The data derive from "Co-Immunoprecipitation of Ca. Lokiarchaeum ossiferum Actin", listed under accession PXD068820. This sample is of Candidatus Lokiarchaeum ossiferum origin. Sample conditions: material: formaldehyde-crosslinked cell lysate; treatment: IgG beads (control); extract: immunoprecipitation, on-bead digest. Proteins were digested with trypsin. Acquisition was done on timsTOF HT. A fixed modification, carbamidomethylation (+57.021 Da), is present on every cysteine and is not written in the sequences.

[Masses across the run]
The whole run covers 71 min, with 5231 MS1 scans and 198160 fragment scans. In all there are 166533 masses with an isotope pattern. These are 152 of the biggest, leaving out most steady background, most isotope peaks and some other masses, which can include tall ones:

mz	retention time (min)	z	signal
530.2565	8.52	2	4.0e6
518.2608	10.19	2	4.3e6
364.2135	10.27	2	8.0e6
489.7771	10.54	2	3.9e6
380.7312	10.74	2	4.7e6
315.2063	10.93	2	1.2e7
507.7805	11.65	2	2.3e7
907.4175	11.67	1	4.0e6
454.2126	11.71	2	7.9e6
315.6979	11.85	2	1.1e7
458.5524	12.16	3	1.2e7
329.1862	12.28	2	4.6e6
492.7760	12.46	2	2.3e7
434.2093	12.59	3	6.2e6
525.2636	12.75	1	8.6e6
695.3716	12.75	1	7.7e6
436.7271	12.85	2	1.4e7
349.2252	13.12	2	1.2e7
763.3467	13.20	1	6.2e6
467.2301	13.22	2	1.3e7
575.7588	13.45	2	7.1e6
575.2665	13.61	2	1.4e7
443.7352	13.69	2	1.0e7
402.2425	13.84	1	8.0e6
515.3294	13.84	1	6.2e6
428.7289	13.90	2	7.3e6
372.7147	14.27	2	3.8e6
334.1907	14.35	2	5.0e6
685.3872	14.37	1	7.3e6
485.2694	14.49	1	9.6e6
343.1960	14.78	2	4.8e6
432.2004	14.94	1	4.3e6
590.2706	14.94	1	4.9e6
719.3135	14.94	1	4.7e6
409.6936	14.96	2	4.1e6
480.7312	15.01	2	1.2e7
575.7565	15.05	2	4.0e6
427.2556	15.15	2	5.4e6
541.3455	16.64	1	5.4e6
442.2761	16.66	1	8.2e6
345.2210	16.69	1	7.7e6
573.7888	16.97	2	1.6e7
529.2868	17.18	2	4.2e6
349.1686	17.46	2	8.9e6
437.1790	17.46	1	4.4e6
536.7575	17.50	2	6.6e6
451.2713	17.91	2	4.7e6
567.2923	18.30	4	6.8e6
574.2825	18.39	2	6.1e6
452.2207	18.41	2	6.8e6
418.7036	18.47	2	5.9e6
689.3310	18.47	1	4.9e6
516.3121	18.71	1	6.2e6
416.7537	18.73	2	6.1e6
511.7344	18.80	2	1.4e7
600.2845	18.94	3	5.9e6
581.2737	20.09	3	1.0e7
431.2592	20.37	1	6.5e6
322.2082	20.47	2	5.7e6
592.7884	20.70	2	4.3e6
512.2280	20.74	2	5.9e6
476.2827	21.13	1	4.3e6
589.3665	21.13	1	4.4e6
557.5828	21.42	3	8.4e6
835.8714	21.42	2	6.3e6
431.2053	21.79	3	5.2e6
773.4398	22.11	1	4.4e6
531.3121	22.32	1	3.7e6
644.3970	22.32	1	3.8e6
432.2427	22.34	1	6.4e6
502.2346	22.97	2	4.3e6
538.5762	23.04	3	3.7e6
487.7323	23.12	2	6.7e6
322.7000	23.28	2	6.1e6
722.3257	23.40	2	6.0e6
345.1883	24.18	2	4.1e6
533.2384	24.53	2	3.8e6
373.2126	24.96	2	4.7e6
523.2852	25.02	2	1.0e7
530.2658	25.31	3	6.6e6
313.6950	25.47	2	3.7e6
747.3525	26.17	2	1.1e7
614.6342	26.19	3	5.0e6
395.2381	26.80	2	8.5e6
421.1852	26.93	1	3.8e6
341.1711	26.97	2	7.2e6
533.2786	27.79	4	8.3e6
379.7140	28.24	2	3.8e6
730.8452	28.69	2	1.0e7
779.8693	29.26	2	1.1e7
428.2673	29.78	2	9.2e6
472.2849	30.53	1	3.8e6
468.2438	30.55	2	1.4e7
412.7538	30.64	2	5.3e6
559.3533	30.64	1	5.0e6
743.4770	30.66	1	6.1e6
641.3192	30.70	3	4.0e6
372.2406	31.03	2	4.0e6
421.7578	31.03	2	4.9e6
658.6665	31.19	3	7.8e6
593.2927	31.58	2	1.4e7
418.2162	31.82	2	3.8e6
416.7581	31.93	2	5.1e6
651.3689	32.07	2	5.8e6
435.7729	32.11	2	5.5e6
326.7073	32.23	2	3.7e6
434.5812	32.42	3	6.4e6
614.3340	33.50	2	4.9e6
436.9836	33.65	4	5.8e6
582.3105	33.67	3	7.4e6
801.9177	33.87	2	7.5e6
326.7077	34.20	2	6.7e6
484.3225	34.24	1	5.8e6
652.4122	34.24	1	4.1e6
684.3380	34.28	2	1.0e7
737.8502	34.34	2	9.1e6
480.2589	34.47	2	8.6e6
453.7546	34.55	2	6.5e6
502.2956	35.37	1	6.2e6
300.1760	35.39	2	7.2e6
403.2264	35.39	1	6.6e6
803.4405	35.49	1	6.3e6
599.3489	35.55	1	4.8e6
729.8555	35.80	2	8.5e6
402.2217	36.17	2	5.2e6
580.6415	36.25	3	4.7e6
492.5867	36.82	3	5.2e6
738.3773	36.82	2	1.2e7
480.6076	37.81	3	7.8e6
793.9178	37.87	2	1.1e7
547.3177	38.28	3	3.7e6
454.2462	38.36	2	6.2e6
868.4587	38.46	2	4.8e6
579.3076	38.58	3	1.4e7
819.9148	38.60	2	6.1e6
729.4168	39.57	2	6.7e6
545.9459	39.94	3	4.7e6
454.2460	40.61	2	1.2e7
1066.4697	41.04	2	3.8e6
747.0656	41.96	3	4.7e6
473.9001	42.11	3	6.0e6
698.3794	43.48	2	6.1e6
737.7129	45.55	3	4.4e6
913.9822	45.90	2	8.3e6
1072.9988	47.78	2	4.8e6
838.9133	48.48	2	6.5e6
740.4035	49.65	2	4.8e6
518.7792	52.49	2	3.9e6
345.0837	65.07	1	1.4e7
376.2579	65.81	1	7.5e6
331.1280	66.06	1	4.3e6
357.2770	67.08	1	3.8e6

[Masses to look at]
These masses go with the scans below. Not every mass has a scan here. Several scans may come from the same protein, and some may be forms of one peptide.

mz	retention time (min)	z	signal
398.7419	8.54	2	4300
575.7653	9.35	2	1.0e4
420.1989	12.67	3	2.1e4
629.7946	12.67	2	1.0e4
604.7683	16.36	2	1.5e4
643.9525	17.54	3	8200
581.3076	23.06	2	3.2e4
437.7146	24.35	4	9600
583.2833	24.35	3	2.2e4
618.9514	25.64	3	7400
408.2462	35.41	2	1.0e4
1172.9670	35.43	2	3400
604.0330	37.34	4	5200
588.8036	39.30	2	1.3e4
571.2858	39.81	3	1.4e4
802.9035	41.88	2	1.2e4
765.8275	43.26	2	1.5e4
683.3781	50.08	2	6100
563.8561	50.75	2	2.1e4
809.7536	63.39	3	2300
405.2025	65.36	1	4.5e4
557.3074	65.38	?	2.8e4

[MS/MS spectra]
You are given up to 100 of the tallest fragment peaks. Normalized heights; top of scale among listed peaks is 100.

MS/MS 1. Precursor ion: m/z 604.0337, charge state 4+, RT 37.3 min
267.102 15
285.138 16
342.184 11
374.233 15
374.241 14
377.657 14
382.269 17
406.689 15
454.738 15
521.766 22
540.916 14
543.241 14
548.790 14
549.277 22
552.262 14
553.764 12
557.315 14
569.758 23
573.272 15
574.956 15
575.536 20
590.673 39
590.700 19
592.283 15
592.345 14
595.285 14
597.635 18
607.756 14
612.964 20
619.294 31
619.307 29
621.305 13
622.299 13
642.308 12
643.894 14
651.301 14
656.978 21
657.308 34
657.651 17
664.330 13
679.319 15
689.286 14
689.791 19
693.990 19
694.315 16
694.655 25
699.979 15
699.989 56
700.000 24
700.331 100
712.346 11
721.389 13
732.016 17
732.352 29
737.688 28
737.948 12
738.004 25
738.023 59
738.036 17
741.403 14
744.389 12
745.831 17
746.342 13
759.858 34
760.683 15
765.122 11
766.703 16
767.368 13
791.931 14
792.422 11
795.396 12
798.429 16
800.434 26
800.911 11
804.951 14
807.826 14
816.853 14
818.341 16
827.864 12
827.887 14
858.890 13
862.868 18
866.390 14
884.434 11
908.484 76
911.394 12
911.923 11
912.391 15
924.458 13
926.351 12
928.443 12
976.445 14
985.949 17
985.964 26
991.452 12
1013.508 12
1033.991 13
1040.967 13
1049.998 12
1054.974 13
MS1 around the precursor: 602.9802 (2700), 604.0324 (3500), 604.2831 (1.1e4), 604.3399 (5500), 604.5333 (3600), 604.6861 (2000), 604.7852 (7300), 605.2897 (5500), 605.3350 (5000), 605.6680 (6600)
Call: DSLENSLHTHHEEYEFAINK
Chance of being right: 0.99
Also possible: none found
Source protein: Transcription regulator TrmB N-terminal domain-containing protein (NEF87_001274, A0ABY6HQY6)
Matched peaks: y3 374.24 | y5 592.35 | y6 721.39 | y7 884.43 | y8 1013.51 | y13(2+) 827.89 | y13(3+) 552.26 | y16(3+) 656.98 | y17(3+) 699.99 | y18(3+) 737.69 | y19(3+) 766.70 | b15(2+) 911.39 | y11-NH3(2+) 700.33 | y16-NH3(2+) 976.45 | y17-NH3(2+) 1040.97 | y16(3+) 13C 657.31 | y18(3+) 13C 738.02

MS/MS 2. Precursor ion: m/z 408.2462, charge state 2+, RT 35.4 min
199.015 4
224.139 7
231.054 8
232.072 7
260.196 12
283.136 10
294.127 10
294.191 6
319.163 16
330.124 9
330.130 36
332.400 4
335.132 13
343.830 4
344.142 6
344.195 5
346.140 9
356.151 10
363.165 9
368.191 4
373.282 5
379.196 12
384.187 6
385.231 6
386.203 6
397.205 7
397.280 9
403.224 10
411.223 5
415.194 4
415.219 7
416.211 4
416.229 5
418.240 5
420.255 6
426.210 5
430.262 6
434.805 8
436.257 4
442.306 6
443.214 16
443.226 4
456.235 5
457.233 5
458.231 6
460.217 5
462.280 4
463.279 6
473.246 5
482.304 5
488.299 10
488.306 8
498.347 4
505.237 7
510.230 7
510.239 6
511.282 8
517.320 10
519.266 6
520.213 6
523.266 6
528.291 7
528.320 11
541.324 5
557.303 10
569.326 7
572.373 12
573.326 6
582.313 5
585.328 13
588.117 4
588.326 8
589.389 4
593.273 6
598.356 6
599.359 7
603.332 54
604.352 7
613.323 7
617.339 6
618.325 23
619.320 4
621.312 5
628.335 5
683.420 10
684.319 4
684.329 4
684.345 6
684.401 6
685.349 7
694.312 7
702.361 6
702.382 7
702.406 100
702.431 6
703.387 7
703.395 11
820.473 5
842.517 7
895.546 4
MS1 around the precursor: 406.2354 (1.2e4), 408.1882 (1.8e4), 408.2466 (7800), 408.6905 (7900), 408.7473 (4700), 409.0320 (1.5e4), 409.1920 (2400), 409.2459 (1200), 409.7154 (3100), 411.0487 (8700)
Call: IVDDLLK
Chance of being right: 0.80
Also possible: none found
Source protein: Transcription regulator TrmB N-terminal domain-containing protein (NEF87_001274, A0ABY6HQY6), if the peptide is right
Matched peaks: y2 260.20 | y3 373.28 | y4 488.31 | y5 603.33 | y6 702.41 | b4 443.21 | y5-H2O 585.33 | y6-H2O 684.40 | a4 415.22 | internal-VDD 330.13 | internal-DDL 344.14

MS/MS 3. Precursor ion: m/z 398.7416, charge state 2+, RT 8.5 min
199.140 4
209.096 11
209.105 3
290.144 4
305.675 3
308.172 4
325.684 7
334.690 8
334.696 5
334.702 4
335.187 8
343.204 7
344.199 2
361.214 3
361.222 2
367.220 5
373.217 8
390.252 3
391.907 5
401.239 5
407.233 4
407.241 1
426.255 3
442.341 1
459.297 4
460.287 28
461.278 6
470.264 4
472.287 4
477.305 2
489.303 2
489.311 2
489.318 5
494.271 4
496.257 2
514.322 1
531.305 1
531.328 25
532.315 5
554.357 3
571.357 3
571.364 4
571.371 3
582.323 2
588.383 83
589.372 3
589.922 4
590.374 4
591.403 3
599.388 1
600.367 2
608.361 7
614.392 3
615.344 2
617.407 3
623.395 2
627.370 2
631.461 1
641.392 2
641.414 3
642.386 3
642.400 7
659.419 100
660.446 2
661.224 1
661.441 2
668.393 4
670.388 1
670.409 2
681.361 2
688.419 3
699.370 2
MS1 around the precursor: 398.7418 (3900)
Call: HAVVSRK
Chance of being right: 0.99
Also possible: none found
Source protein: Serotransferrin (TF, Q29443, Bos taurus), a common contaminant
Matched peaks: y3 390.25 | y4 489.31 | y5 588.38 | y6 659.42 | b2 209.11 | b3 308.17 | b4 407.24 | b5 494.27 | b6(2+) 325.68 | y3-NH3 373.22 | y4-NH3 472.29 | y5-NH3 571.36 | y6-H2O 641.41 | y6-NH3 642.39

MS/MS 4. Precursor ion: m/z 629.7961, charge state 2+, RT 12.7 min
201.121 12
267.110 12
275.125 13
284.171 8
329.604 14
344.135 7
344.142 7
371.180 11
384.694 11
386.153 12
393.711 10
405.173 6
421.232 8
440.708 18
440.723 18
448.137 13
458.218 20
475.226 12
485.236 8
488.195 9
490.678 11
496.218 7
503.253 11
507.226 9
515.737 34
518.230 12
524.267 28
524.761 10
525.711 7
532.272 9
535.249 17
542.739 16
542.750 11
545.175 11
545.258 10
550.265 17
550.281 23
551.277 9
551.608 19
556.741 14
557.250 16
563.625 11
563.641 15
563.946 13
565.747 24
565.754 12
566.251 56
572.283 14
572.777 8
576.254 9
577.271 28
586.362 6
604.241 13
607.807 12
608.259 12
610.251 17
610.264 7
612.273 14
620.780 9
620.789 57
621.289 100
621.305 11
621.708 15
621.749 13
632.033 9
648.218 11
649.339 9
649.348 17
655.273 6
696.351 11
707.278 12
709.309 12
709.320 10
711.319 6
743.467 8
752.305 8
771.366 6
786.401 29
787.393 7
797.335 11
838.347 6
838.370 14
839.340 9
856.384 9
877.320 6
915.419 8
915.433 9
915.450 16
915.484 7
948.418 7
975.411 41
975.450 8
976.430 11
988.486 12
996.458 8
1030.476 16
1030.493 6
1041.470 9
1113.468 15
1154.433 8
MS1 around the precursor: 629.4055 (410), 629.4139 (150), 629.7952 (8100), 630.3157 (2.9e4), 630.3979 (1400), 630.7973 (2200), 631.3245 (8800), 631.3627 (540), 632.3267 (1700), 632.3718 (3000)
Call: DLDEHVEHHK
Chance of being right: 0.99
Also possible: none found
Source protein: Transcription regulator TrmB N-terminal domain-containing protein (NEF87_001274, A0ABY6HQY6)
Matched peaks: y2 284.17 | y3 421.23 | y4 550.28 | y5 649.34 | y6 786.40 | y6(2+) 393.71 | y7 915.45 | y7(2+) 458.22 | y8 1030.48 | y8(2+) 515.74 | y9(2+) 572.28 | b3 344.14 | b5 610.25 | b6 709.32 | b7 838.35 | b8 975.41 | b9(2+) 556.74 | y4-H2O 532.27 | y6-H2O(2+) 384.69 | y8-NH3(2+) 507.23 | a2 201.12 | precursor-H2O(2+) 620.79 | precursor-NH3(2+) 621.29

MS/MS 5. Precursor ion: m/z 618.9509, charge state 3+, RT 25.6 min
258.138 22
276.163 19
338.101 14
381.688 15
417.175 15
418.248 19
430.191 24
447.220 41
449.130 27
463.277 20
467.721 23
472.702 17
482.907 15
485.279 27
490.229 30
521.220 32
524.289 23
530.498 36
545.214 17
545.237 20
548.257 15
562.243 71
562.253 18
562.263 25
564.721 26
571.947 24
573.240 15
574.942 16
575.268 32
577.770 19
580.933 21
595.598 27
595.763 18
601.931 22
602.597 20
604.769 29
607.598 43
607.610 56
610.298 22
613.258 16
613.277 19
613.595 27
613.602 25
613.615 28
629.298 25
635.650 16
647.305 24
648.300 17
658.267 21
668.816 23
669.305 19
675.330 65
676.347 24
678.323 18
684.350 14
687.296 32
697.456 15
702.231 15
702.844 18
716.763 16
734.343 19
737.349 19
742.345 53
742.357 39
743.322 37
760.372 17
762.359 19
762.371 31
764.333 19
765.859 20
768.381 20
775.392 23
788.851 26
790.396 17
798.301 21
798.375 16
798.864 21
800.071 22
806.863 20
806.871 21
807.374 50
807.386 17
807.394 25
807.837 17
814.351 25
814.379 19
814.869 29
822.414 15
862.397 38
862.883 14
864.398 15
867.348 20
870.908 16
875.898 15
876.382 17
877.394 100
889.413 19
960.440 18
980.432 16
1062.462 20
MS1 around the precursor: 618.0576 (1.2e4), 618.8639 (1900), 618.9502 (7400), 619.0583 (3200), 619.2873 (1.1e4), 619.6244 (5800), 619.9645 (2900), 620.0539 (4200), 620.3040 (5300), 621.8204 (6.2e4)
Call: NQEFKTETDSLDGDQK
Chance of being right: 0.99
Also possible: none found
Source protein: Transcription regulator TrmB N-terminal domain-containing protein (NEF87_001274, A0ABY6HQY6)
Matched peaks: y4 447.22 | y5 562.24 | y6 675.33 | y7 762.36 | y7(2+) 381.69 | y11(2+) 604.77 | y12(2+) 668.82 | y13(2+) 742.35 | y14(2+) 806.87 | y15(2+) 870.91 | y15(3+) 580.93 | b5 647.31 | b7 877.39 | y4-NH3 430.19 | y5-NH3 545.21 | y10-H2O(2+) 545.24 | y11-H2O(2+) 595.76 | y15-NH3(2+) 862.40 | b5-H2O 629.30 | b8-H2O 960.44 | precursor-NH3(3+) 613.28 | precursor-NH3(3+) 13C 613.62

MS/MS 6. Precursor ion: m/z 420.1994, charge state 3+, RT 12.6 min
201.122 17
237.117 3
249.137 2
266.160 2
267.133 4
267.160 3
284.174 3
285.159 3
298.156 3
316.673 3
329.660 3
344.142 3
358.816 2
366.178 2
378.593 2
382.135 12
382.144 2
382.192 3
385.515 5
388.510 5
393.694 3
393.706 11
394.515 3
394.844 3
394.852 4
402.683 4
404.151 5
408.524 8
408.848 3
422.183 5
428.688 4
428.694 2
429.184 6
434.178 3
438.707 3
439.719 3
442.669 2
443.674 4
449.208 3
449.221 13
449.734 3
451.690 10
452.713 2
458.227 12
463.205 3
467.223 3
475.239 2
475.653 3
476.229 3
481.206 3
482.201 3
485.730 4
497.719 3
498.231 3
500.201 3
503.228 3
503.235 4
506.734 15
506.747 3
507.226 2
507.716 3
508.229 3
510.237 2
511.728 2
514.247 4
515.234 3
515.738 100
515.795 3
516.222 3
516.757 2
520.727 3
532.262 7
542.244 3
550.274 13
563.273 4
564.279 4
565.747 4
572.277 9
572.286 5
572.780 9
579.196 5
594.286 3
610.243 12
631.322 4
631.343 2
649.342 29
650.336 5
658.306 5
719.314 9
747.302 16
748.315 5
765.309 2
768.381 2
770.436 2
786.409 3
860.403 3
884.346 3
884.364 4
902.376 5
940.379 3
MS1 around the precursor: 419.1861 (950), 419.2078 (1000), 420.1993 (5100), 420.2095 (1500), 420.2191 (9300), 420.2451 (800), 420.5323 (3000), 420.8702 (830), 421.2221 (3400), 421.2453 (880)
The same neutral mass as scan 4, at another charge and at about the same time. Recurring here: scan 4's y2, y4, y5, y6, y6(2+), y7(2+), y8(2+) and y9(2+).
Call: DLDEHVEHHK
Chance of being right: 0.99
Also possible: none found
Source protein: Transcription regulator TrmB N-terminal domain-containing protein (NEF87_001274, A0ABY6HQY6)
Matched peaks: y2 284.17 | y4 550.27 | y5 649.34 | y6 786.41 | y6(2+) 393.71 | y7(2+) 458.23 | y8(2+) 515.74 | y9(2+) 572.28 | b3 344.14 | b5 610.24 | y2-H2O 266.16 | y4-H2O 532.26 | y5-H2O 631.32 | y6-H2O 768.38 | y7-H2O(2+) 449.22 | y8-H2O(2+) 506.73 | y8-NH3(2+) 507.23 | y9-H2O(2+) 563.27 | a2 201.12 | internal-EHV 366.18 | internal-DEH 382.14 | internal-DEHV 481.21 | internal-HVEH 503.24 | y9(2+) 13C 572.78

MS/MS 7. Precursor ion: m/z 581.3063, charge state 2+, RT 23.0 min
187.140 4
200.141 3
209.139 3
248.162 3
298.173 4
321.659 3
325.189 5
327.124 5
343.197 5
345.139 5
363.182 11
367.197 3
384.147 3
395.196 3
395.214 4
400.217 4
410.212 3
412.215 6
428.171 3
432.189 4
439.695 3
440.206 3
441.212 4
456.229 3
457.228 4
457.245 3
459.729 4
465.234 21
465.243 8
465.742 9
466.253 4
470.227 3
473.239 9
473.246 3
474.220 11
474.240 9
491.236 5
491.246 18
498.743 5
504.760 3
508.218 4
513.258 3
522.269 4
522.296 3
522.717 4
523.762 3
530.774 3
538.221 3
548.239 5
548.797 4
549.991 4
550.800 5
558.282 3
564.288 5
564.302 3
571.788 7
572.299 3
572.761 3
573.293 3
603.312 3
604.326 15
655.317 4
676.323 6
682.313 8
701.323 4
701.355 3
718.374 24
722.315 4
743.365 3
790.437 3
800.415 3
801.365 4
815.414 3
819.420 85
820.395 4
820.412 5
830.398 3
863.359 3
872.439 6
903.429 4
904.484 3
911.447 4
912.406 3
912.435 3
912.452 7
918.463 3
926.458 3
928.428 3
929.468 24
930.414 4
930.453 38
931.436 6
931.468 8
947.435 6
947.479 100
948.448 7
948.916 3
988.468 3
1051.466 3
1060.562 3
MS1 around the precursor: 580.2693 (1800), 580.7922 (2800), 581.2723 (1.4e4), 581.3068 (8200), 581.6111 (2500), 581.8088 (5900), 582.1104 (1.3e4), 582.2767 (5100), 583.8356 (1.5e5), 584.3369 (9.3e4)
Call: TIQTNIQDTK
Chance of being right: 0.99
Also possible: none found
Source protein: Transcription regulator TrmB N-terminal domain-containing protein (NEF87_001274, A0ABY6HQY6)
Matched peaks: y2 248.16 | y3 363.18 | y4 491.25 | y5 604.33 | y6 718.37 | y7 819.42 | y7(2+) 410.21 | y8 947.48 | y8(2+) 474.24 | y9 1060.56 | b3 343.20 | b5 558.28 | y4-H2O 473.24 | y4-NH3 474.22 | y6-NH3 701.36 | y8-H2O 929.47 | y8-NH3 930.45 | y8-H2O(2+) 465.23 | y9-NH3(2+) 522.27 | b3-H2O 325.19 | precursor-H2O(2+) 572.30 | internal-QDT 345.14

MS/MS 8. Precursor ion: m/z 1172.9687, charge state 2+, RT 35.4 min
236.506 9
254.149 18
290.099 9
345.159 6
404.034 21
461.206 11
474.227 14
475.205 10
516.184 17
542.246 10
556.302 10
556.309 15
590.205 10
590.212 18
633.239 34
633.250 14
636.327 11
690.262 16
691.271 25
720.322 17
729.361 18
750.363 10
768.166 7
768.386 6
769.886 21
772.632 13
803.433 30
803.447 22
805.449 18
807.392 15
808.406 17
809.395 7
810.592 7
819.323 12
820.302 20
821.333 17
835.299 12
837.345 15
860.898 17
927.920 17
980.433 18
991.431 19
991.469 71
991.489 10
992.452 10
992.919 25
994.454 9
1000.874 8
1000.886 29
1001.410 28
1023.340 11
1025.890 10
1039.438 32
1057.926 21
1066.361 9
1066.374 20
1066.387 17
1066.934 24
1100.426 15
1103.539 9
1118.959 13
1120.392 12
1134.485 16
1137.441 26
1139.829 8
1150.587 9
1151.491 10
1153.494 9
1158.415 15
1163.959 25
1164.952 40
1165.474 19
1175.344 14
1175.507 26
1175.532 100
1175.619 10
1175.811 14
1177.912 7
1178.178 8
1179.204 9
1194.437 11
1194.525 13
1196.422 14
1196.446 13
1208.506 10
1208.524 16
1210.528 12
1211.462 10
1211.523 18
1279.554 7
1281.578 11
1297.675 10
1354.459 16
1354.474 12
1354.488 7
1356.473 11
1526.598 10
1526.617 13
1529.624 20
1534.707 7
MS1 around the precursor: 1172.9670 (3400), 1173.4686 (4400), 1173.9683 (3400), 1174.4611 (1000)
Call: ACIQCGECSAGCPSGNWTAMK
Chance of being right: 0.99
Also possible: none found
Source protein: H(2)/formate:CoB-CoM heterodisulfide,ferredoxin reductase subunit C1 (NEF87_002032, A0ABY6HSB2)
Matched peaks: y5 636.33 | y6 750.36 | y7 807.39 | y9 991.47 | y10 1151.49 | y11 1208.52 | y12 1279.55 | y14 1526.62 | y18(2+) 1000.89 | y20(2+) 1137.44 | b3 345.16 | b5 633.25 | b6 690.26 | b7 819.32 | b9 1066.37 | b11 1194.44 | b12 1354.46 | y10-NH3 1134.49 | b10-NH3 1120.39 | precursor-H2O(2+) 1163.96

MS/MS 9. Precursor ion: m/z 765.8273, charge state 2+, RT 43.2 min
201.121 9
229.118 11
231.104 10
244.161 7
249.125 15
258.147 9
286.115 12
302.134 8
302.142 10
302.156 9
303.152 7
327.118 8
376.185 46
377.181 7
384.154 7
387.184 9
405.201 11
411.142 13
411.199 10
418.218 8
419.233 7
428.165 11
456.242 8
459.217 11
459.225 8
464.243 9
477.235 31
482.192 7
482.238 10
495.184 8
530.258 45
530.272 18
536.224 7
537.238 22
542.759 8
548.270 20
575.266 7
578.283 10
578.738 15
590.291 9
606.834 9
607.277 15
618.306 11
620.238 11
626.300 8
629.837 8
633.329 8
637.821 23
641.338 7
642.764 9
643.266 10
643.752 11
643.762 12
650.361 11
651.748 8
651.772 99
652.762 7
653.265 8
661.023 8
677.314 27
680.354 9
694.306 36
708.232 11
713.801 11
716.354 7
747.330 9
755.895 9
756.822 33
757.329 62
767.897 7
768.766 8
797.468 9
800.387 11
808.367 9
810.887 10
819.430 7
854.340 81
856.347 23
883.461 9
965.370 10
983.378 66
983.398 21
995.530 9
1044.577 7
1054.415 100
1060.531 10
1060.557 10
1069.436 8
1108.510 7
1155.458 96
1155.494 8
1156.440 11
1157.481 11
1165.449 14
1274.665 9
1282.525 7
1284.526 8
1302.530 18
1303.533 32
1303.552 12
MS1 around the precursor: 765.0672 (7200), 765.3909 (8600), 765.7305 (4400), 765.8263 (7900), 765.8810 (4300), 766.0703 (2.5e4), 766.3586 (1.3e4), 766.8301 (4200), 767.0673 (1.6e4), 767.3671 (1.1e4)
Call: DLFTAECSAMEEK
Chance of being right: 0.99
Also possible: none found
Source protein: Transcription regulator TrmB N-terminal domain-containing protein (NEF87_001274, A0ABY6HQY6)
Matched peaks: y3 405.20 | y5 607.28 | y6 694.31 | y7 854.34 | y8 983.38 | y9 1054.42 | y10 1155.46 | y11 1302.53 | y11(2+) 651.77 | b2 229.12 | b3 376.19 | b4 477.24 | b5 548.27 | b6 677.31 | y2-H2O 258.15 | y3-H2O 387.18 | y8-H2O 965.37 | y11-H2O 1284.53 | y11-H2O(2+) 642.76 | y11-NH3(2+) 643.27 | b4-H2O 459.23 | b5-H2O 530.26 | a2 201.12 | precursor-H2O(2+) 756.82 | internal-FT 249.13 | internal-TAE 302.13 | y11-NH3(2+) 13C 643.76

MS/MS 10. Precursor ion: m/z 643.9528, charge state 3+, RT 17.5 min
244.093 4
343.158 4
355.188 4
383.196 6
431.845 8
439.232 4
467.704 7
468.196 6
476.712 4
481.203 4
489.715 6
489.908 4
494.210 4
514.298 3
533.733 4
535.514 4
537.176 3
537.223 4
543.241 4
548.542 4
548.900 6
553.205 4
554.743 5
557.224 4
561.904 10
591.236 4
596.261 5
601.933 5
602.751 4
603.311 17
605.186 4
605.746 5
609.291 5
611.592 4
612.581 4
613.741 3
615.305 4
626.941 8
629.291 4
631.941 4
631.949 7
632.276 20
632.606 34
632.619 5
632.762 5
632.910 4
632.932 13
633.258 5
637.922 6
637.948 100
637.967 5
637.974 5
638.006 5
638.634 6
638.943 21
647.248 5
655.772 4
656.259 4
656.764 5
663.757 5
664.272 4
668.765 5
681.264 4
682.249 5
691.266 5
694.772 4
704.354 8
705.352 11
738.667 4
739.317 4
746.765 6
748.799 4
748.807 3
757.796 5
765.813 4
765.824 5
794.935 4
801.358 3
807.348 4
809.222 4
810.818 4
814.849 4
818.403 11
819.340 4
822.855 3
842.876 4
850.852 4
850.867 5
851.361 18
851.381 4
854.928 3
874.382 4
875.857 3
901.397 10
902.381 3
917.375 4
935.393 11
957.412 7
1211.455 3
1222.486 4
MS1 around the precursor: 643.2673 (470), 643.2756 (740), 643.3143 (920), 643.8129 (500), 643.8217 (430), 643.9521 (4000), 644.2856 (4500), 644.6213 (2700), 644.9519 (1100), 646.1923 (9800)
Call: QTGLGHNDECNTNVNEK
Chance of being right: 0.99
Also possible: none found
Source protein: Transcription regulator TrmB N-terminal domain-containing protein (NEF87_001274, A0ABY6HQY6)
Matched peaks: y5 603.31 | y6 704.35 | y7 818.40 | y8(2+) 489.72 | y10 1222.49 | y11(2+) 668.77 | y13(2+) 765.81 | y15(2+) 850.87 | y16(2+) 901.40 | b9(2+) 476.71 | b11(2+) 613.74 | b12(2+) 664.27 | y8-NH3(2+) 481.20 | y10-H2O(2+) 602.75 | b4-NH3 383.20 | b5-H2O 439.23 | b9-NH3 935.39 | b9-H2O(2+) 467.70 | b9-NH3(2+) 468.20 | b15-NH3(2+) 819.34 | precursor-H2O(3+) 637.95 | internal-VNE 343.16

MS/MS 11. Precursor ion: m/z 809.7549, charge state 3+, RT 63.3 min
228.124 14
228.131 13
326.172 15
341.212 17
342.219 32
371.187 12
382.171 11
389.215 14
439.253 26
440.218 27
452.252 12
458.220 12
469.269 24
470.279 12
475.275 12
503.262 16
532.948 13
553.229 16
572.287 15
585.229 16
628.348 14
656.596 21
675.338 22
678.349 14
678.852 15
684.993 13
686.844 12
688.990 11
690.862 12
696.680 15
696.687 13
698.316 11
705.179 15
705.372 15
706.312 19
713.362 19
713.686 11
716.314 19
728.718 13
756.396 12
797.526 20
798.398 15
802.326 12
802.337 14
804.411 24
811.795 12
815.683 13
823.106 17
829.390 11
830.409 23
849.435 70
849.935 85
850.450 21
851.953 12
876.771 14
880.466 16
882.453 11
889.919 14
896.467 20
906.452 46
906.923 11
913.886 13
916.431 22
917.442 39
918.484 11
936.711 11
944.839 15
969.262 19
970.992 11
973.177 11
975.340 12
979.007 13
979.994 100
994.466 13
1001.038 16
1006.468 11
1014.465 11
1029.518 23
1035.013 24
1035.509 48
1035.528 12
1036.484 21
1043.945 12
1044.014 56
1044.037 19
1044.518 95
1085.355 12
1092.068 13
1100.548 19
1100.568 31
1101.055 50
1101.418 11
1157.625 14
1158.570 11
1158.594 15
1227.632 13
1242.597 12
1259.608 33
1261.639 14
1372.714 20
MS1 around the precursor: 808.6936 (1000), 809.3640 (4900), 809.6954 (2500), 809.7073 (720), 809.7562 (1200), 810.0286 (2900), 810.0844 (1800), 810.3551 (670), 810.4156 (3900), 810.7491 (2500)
Call: NLIQFNPDILTELSIEESHSK
Chance of being right: 0.99
Also possible: none found
Source protein: H(2)/formate:CoB-CoM heterodisulfide,ferredoxin reductase subunit C1 (NEF87_002032, A0ABY6HSB2)
Matched peaks: y6 716.31 | y7 829.39 | y8 916.43 | y9 1029.52 | y10 1158.57 | y11 1259.61 | y12 1372.71 | y12(2+) 686.84 | y15(2+) 849.44 | y16(2+) 906.45 | y17(2+) 979.99 | y18(2+) 1044.01 | y19(2+) 1100.57 | b2 228.13 | b3 341.21 | b4 469.27 | y4-H2O 440.22 | y6-H2O 698.32 | y11-NH3 1242.60 | y12-NH3(2+) 678.35 | y17-H2O(2+) 970.99 | y18-H2O(2+) 1035.01 | y18-NH3(2+) 1035.51 | y19-NH3(2+) 1092.07 | b4-NH3 452.25 | b6-NH3 713.36 | internal-PDI 326.17 | internal-IQF 389.22 | internal-PDIL 439.25 | internal-IQFN 503.26 | y12-NH3(2+) 13C 678.85 | y15(2+) 13C 849.94 | y18(2+) 13C 1044.52

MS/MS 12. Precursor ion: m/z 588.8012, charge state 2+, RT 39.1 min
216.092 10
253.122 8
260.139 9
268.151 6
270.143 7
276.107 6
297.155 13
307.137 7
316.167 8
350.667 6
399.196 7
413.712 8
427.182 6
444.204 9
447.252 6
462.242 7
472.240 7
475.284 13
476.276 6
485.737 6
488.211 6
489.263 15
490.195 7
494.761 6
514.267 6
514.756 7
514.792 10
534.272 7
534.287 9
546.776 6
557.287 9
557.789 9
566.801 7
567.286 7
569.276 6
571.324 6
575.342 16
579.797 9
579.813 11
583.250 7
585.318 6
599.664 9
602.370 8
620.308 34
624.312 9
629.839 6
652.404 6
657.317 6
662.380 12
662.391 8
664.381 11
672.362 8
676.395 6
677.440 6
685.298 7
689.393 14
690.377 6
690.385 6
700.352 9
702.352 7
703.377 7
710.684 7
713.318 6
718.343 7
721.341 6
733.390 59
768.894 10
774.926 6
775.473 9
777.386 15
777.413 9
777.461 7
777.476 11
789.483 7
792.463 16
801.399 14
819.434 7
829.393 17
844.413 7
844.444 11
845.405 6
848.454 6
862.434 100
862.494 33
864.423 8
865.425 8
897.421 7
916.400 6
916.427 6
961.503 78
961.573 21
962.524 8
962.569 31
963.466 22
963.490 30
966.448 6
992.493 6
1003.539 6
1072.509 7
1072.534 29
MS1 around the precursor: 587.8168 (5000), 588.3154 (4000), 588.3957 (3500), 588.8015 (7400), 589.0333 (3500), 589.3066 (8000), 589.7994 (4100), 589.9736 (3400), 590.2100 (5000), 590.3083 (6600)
Call: NTVELMDNLK
Chance of being right: 0.99
Also possible: none found
Source protein: Transcription regulator TrmB N-terminal domain-containing protein (NEF87_001274, A0ABY6HQY6)
Matched peaks: y4 489.26 | y5 620.31 | y6 733.39 | y7 862.43 | y8 961.50 | b4 444.20 | b5 557.29 | y4-NH3 472.24 | y7-H2O 844.41 | y7-NH3 845.41 | b3-H2O 297.16 | b4-NH3 427.18 | precursor-H2O(2+) 579.80

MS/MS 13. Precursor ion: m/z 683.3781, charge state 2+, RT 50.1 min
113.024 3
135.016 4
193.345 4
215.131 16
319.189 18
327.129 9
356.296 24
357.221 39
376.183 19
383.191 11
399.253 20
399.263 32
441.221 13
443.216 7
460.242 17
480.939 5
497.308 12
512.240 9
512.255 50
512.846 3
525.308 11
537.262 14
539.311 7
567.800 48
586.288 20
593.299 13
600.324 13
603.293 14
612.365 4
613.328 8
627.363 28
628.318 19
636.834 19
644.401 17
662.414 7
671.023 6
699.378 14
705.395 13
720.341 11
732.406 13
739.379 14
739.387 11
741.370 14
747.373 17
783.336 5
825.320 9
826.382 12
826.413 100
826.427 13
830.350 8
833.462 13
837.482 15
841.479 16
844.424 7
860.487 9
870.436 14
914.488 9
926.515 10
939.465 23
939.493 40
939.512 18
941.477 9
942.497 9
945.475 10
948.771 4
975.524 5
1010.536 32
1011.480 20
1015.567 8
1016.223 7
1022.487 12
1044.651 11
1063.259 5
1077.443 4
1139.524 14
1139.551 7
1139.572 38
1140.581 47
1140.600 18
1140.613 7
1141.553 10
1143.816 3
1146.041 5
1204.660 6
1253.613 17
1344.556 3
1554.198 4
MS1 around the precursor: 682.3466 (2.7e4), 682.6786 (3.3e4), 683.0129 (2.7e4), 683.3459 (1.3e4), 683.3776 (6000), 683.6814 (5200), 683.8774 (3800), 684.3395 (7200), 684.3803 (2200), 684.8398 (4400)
Call: ILEALSQVAYMK
Chance of being right: 0.99
Also possible: none found
Source protein: Transcription regulator TrmB N-terminal domain-containing protein (NEF87_001274, A0ABY6HQY6)
Matched peaks: y3 441.22 | y4 512.26 | y6 739.38 | y7 826.41 | y8 939.49 | y9 1010.54 | y10 1139.57 | b6 627.36 | b8-NH3 837.48 | y10 13C 1140.58

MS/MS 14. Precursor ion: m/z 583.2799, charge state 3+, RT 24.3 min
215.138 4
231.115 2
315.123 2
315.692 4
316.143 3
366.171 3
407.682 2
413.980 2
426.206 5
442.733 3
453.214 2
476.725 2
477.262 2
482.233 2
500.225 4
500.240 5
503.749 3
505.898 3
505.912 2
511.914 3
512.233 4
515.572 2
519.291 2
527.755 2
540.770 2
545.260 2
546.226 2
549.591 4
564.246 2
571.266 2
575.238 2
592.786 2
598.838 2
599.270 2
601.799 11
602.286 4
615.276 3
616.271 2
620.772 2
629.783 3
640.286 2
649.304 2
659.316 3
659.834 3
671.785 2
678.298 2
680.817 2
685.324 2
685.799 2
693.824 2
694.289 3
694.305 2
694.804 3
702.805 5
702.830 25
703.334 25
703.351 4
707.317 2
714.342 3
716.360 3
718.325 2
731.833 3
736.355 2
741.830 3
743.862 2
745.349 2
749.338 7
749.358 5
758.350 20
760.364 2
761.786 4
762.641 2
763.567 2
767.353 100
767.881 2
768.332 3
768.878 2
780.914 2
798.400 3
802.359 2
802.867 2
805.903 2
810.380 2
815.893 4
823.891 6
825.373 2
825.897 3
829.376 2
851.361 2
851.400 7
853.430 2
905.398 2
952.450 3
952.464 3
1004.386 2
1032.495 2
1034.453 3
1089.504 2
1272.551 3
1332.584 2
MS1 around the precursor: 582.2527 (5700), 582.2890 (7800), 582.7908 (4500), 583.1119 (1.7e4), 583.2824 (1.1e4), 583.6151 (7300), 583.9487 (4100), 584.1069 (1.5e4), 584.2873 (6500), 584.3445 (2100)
Call: TLESDLHTHVDTHDK
Chance of being right: 0.99
Also possible: none found
Source protein: Transcription regulator TrmB N-terminal domain-containing protein (NEF87_001274, A0ABY6HQY6)
Matched peaks: y4 500.24 | y5 615.28 | y6 714.34 | y7 851.40 | y7(2+) 426.21 | y8 952.45 | y8(2+) 476.73 | y9 1089.50 | y9(2+) 545.26 | y10(2+) 601.80 | y12(2+) 702.83 | y13(2+) 767.35 | y14(2+) 823.89 | b2 215.14 | b6 659.32 | b13(2+) 743.86 | y4-H2O 482.23 | y10-H2O(2+) 592.79 | y12-H2O(2+) 693.82 | y12-NH3(2+) 694.31 | y13-H2O(2+) 758.35 | y12-NH3(2+) 13C 694.80 | y12(2+) 13C 703.33

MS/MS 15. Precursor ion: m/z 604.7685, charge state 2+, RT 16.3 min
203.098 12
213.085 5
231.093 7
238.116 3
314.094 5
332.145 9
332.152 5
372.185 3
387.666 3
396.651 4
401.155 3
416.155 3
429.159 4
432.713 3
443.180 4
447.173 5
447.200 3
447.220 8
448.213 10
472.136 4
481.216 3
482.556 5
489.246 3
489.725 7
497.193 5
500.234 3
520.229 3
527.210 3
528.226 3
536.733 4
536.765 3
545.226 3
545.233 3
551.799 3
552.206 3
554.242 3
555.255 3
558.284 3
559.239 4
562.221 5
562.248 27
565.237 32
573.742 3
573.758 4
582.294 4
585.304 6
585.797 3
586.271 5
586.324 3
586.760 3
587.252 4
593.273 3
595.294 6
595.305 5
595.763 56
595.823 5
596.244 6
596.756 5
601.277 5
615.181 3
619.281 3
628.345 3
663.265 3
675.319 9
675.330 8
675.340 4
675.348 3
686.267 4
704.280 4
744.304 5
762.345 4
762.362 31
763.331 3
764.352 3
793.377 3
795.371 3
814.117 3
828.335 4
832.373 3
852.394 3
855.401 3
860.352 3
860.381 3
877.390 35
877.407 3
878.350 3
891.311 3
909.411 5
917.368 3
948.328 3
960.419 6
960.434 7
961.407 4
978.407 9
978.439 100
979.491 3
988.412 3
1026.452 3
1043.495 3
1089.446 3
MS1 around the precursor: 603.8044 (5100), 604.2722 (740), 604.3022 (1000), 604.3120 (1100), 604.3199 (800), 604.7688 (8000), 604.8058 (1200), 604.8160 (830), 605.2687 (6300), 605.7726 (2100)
Relative to scan 5, this peptide measures about 646.31 Da lighter. Recurring here: that scan's y4, y5, y6 and y7.
Call: TETDSLDGDQK
Chance of being right: 0.99
Also possible: none found
Source protein: Transcription regulator TrmB N-terminal domain-containing protein (NEF87_001274, A0ABY6HQY6)
Matched peaks: y4 447.22 | y5 562.25 | y6 675.33 | y7 762.36 | y8 877.39 | y9 978.44 | y9(2+) 489.73 | y10(2+) 554.24 | b3 332.15 | b4 447.17 | y3-H2O 372.19 | y5-NH3 545.23 | y8-NH3 860.35 | y9-H2O 960.43 | y9-NH3 961.41 | y9-NH3(2+) 481.22 | y10-H2O(2+) 545.23 | b2-H2O 213.09 | b4-H2O 429.16 | b7-H2O 744.30 | precursor-H2O(2+) 595.76

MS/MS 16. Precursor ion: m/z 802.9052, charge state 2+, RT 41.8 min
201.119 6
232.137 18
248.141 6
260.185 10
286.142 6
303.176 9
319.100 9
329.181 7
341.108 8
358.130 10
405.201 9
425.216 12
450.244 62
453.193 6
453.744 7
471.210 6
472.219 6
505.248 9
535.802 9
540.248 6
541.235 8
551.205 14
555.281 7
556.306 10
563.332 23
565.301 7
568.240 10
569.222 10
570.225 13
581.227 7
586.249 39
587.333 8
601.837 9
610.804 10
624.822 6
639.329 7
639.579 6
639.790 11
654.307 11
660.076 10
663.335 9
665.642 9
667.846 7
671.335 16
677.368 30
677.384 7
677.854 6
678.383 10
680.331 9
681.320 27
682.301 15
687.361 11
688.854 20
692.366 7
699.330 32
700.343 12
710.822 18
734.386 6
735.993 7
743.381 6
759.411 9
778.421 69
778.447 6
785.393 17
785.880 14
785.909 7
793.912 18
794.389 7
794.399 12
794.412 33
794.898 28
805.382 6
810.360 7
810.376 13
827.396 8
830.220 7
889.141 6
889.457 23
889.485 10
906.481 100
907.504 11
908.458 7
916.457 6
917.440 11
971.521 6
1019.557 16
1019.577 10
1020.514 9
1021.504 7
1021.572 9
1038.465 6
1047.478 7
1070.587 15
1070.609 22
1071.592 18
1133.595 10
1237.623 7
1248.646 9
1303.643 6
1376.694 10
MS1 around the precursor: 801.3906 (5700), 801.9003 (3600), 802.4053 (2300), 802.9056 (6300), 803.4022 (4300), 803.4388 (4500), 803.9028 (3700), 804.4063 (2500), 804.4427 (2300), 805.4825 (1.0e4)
Call: EVENNIQTNLFAGR
Chance of being right: 0.99
Also possible: none found
Source protein: Transcription regulator TrmB N-terminal domain-containing protein (NEF87_001274, A0ABY6HQY6)
Matched peaks: y2 232.14 | y3 303.18 | y4 450.24 | y5 563.33 | y6 677.37 | y7 778.42 | y8 906.48 | y8(2+) 453.74 | y9 1019.56 | y10 1133.60 | y12 1376.69 | y12(2+) 688.85 | b5 586.25 | b6 699.33 | b7 827.40 | y8-NH3 889.46 | y12-NH3(2+) 680.33 | b5-H2O 568.24 | b5-NH3 569.22 | b6-H2O 681.32 | b6-NH3 682.30 | b7-NH3 810.36 | a2 201.12 | a6 671.34 | precursor-H2O(2+) 793.91 | precursor-NH3(2+) 794.39 | internal-TNL 329.18 | precursor-H2O(2+) 13C 794.41

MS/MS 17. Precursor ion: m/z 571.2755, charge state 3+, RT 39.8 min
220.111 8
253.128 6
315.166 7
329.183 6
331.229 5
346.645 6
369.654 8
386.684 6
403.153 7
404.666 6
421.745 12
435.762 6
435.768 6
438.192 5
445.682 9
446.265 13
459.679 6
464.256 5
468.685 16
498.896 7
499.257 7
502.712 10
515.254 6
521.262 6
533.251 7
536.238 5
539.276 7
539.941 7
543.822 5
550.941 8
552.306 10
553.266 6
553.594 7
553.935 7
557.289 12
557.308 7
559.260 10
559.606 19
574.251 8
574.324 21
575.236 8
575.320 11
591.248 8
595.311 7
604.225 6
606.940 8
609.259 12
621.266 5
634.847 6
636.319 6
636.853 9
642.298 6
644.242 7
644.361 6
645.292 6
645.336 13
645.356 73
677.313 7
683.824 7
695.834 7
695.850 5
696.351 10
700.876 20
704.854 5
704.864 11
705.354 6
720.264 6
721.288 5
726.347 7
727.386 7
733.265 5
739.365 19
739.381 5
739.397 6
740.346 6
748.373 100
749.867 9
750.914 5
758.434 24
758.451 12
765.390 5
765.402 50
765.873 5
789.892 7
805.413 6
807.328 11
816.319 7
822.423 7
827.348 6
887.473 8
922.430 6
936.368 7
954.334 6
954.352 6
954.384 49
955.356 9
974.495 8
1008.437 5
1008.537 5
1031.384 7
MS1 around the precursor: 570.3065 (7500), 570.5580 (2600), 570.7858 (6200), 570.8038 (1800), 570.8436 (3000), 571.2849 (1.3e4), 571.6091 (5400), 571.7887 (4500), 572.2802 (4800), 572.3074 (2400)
Call: DTSDRYSELAQDLAK
Chance of being right: 0.99
Also possible: none found
Source protein: Transcription regulator TrmB N-terminal domain-containing protein (NEF87_001274, A0ABY6HQY6)
Matched peaks: y3 331.23 | y4 446.27 | y5 574.32 | y6 645.36 | y7 758.43 | y8 887.47 | y12(2+) 704.85 | y13(2+) 748.37 | b5 575.24 | b6(2+) 369.65 | b8 954.38 | y5-NH3 557.29 | y12-H2O(2+) 695.85 | y12-NH3(2+) 696.35 | y13-H2O(2+) 739.37 | y14-H2O(2+) 789.89 | b6-NH3 721.29 | b7-H2O 807.33 | b7-NH3(2+) 404.67 | b8-H2O 936.37 | b8-H2O(2+) 468.69 | y12(2+) 13C 705.35

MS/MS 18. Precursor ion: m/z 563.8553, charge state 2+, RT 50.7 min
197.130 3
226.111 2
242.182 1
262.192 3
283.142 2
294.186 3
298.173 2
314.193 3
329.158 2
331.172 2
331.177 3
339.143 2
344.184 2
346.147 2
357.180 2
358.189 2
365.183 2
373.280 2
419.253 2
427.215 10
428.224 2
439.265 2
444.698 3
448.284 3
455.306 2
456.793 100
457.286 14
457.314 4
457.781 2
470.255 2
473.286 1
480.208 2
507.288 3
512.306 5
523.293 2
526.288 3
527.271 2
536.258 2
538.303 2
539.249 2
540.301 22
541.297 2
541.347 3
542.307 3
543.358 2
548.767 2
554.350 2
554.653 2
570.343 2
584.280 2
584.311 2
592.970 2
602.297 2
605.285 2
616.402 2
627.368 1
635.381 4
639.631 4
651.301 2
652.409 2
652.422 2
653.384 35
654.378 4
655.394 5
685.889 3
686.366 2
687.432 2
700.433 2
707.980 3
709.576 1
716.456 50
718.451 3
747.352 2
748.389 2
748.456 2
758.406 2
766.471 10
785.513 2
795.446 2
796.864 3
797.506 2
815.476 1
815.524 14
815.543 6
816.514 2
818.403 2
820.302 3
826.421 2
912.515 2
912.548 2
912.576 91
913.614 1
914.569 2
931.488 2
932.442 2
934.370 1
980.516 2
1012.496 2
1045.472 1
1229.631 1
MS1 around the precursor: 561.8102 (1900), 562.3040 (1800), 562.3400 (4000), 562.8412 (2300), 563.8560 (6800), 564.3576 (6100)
Call: TIPVTEIILK
Chance of being right: 0.95
Also possible: none found
Source protein: H(2)/formate:CoB-CoM heterodisulfide,ferredoxin reductase subunit C1 (NEF87_002032, A0ABY6HSB2)
Matched peaks: y3 373.28 | y6 716.46 | y7 815.52 | y8 912.58 | y8(2+) 456.79 | b5 512.31 | y7-H2O 797.51 | y8-NH3(2+) 448.28 | b2-H2O 197.13 | internal-TEI 344.18 | internal-PVTE 427.22 | internal-PVTEI 540.30 | internal-PVTEII 653.38

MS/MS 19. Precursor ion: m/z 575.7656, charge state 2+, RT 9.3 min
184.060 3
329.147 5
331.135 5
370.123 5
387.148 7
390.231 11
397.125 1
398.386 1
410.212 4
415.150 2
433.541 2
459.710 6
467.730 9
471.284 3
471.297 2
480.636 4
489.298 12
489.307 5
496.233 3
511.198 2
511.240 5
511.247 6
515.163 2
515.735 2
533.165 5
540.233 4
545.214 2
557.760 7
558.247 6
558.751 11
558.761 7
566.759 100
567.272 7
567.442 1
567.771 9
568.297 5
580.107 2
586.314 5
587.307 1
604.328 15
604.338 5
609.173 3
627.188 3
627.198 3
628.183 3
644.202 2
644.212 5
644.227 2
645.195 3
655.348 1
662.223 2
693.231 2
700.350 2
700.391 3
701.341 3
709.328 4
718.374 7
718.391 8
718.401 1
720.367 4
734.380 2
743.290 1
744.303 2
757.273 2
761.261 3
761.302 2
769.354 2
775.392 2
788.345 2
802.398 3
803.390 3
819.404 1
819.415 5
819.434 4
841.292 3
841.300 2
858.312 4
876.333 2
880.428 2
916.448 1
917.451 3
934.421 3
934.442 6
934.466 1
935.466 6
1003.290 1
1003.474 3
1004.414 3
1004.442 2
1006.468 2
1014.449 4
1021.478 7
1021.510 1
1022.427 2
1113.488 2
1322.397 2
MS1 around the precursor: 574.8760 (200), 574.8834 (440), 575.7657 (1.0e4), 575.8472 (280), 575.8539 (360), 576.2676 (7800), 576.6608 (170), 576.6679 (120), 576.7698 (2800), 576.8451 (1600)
Call: ESDTNDVDKK
Chance of being right: 0.99
Also possible: none found
Source protein: Transcription regulator TrmB N-terminal domain-containing protein (NEF87_001274, A0ABY6HQY6)
Matched peaks: y3 390.23 | y4 489.31 | y5 604.33 | y6 718.37 | y7 819.42 | y7(2+) 410.21 | y8 934.44 | y8(2+) 467.73 | y9 1021.48 | y9(2+) 511.25 | b6 662.22 | b7 761.30 | b8 876.33 | b9 1004.41 | y4-H2O 471.30 | y5-H2O 586.31 | y5-NH3 587.31 | y6-H2O 700.35 | y6-NH3 701.34 | y7-NH3 802.40 | y8-H2O 916.45 | y9-H2O 1003.47 | y9-NH3 1004.44 | b4-H2O 415.15 | b6-H2O 644.21 | b6-NH3 645.20 | b7-H2O 743.29 | b8-H2O 858.31 | precursor-H2O(2+) 566.76 | internal-NDV 329.15

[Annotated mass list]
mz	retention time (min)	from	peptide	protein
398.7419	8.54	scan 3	HAVVSRK	TF of Bos taurus, a contaminant
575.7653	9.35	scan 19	ESDTNDVDKK	Transcription regulator TrmB N-terminal domain-containing protein (A0ABY6HQY6)
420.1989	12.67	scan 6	DLDEHVEHHK	Transcription regulator TrmB N-terminal domain-containing protein (A0ABY6HQY6)
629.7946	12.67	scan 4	DLDEHVEHHK	Transcription regulator TrmB N-terminal domain-containing protein (A0ABY6HQY6)
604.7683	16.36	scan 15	TETDSLDGDQK	Transcription regulator TrmB N-terminal domain-containing protein (A0ABY6HQY6)
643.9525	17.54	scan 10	QTGLGHNDECNTNVNEK	Transcription regulator TrmB N-terminal domain-containing protein (A0ABY6HQY6)
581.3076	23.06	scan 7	TIQTNIQDTK	Transcription regulator TrmB N-terminal domain-containing protein (A0ABY6HQY6)
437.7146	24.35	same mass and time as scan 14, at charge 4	TLESDLHTHVDTHDK	Transcription regulator TrmB N-terminal domain-containing protein (A0ABY6HQY6)
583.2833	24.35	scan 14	TLESDLHTHVDTHDK	Transcription regulator TrmB N-terminal domain-containing protein (A0ABY6HQY6)
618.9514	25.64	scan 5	NQEFKTETDSLDGDQK	Transcription regulator TrmB N-terminal domain-containing protein (A0ABY6HQY6)
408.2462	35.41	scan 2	IVDDLLK (uncertain)	Transcription regulator TrmB N-terminal domain-containing protein (A0ABY6HQY6), if the peptide is right
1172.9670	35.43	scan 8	ACIQCGECSAGCPSGNWTAMK	H(2)/formate:CoB-CoM heterodisulfide,ferredoxin reductase subunit C1 (A0ABY6HSB2)
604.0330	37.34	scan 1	DSLENSLHTHHEEYEFAINK	Transcription regulator TrmB N-terminal domain-containing protein (A0ABY6HQY6)
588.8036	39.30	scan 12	NTVELMDNLK	Transcription regulator TrmB N-terminal domain-containing protein (A0ABY6HQY6)
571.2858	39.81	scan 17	DTSDRYSELAQDLAK	Transcription regulator TrmB N-terminal domain-containing protein (A0ABY6HQY6)
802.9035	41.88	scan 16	EVENNIQTNLFAGR	Transcription regulator TrmB N-terminal domain-containing protein (A0ABY6HQY6)
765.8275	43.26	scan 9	DLFTAECSAMEEK	Transcription regulator TrmB N-terminal domain-containing protein (A0ABY6HQY6)
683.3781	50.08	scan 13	ILEALSQVAYMK	Transcription regulator TrmB N-terminal domain-containing protein (A0ABY6HQY6)
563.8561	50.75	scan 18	TIPVTEIILK	H(2)/formate:CoB-CoM heterodisulfide,ferredoxin reductase subunit C1 (A0ABY6HSB2)
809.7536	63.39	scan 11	NLIQFNPDILTELSIEESHSK	H(2)/formate:CoB-CoM heterodisulfide,ferredoxin reductase subunit C1 (A0ABY6HSB2)
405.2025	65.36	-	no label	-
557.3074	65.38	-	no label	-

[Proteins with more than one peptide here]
- Scans 1, 4, 5, 6, 7, 9, 10, 12, 13, 14, 15, 16, 17 and 19: 13 peptides of Transcription regulator TrmB N-terminal domain-containing protein (NEF87_001274, A0ABY6HQY6). These scans cover residues 137-146, 206-219, 250-264, 375-384, 459-483, 551-566, 604-623, 626-642, 820-832, 858-867 and 948-959 of its 1050 residues. Scan 2 may belong here too.
- Scans 8, 11 and 18: 3 peptides of H(2)/formate:CoB-CoM heterodisulfide,ferredoxin reductase subunit C1 (NEF87_002032, A0ABY6HSB2). These scans cover residues 6-26, 29-49 and 86-95 of its 176 residues.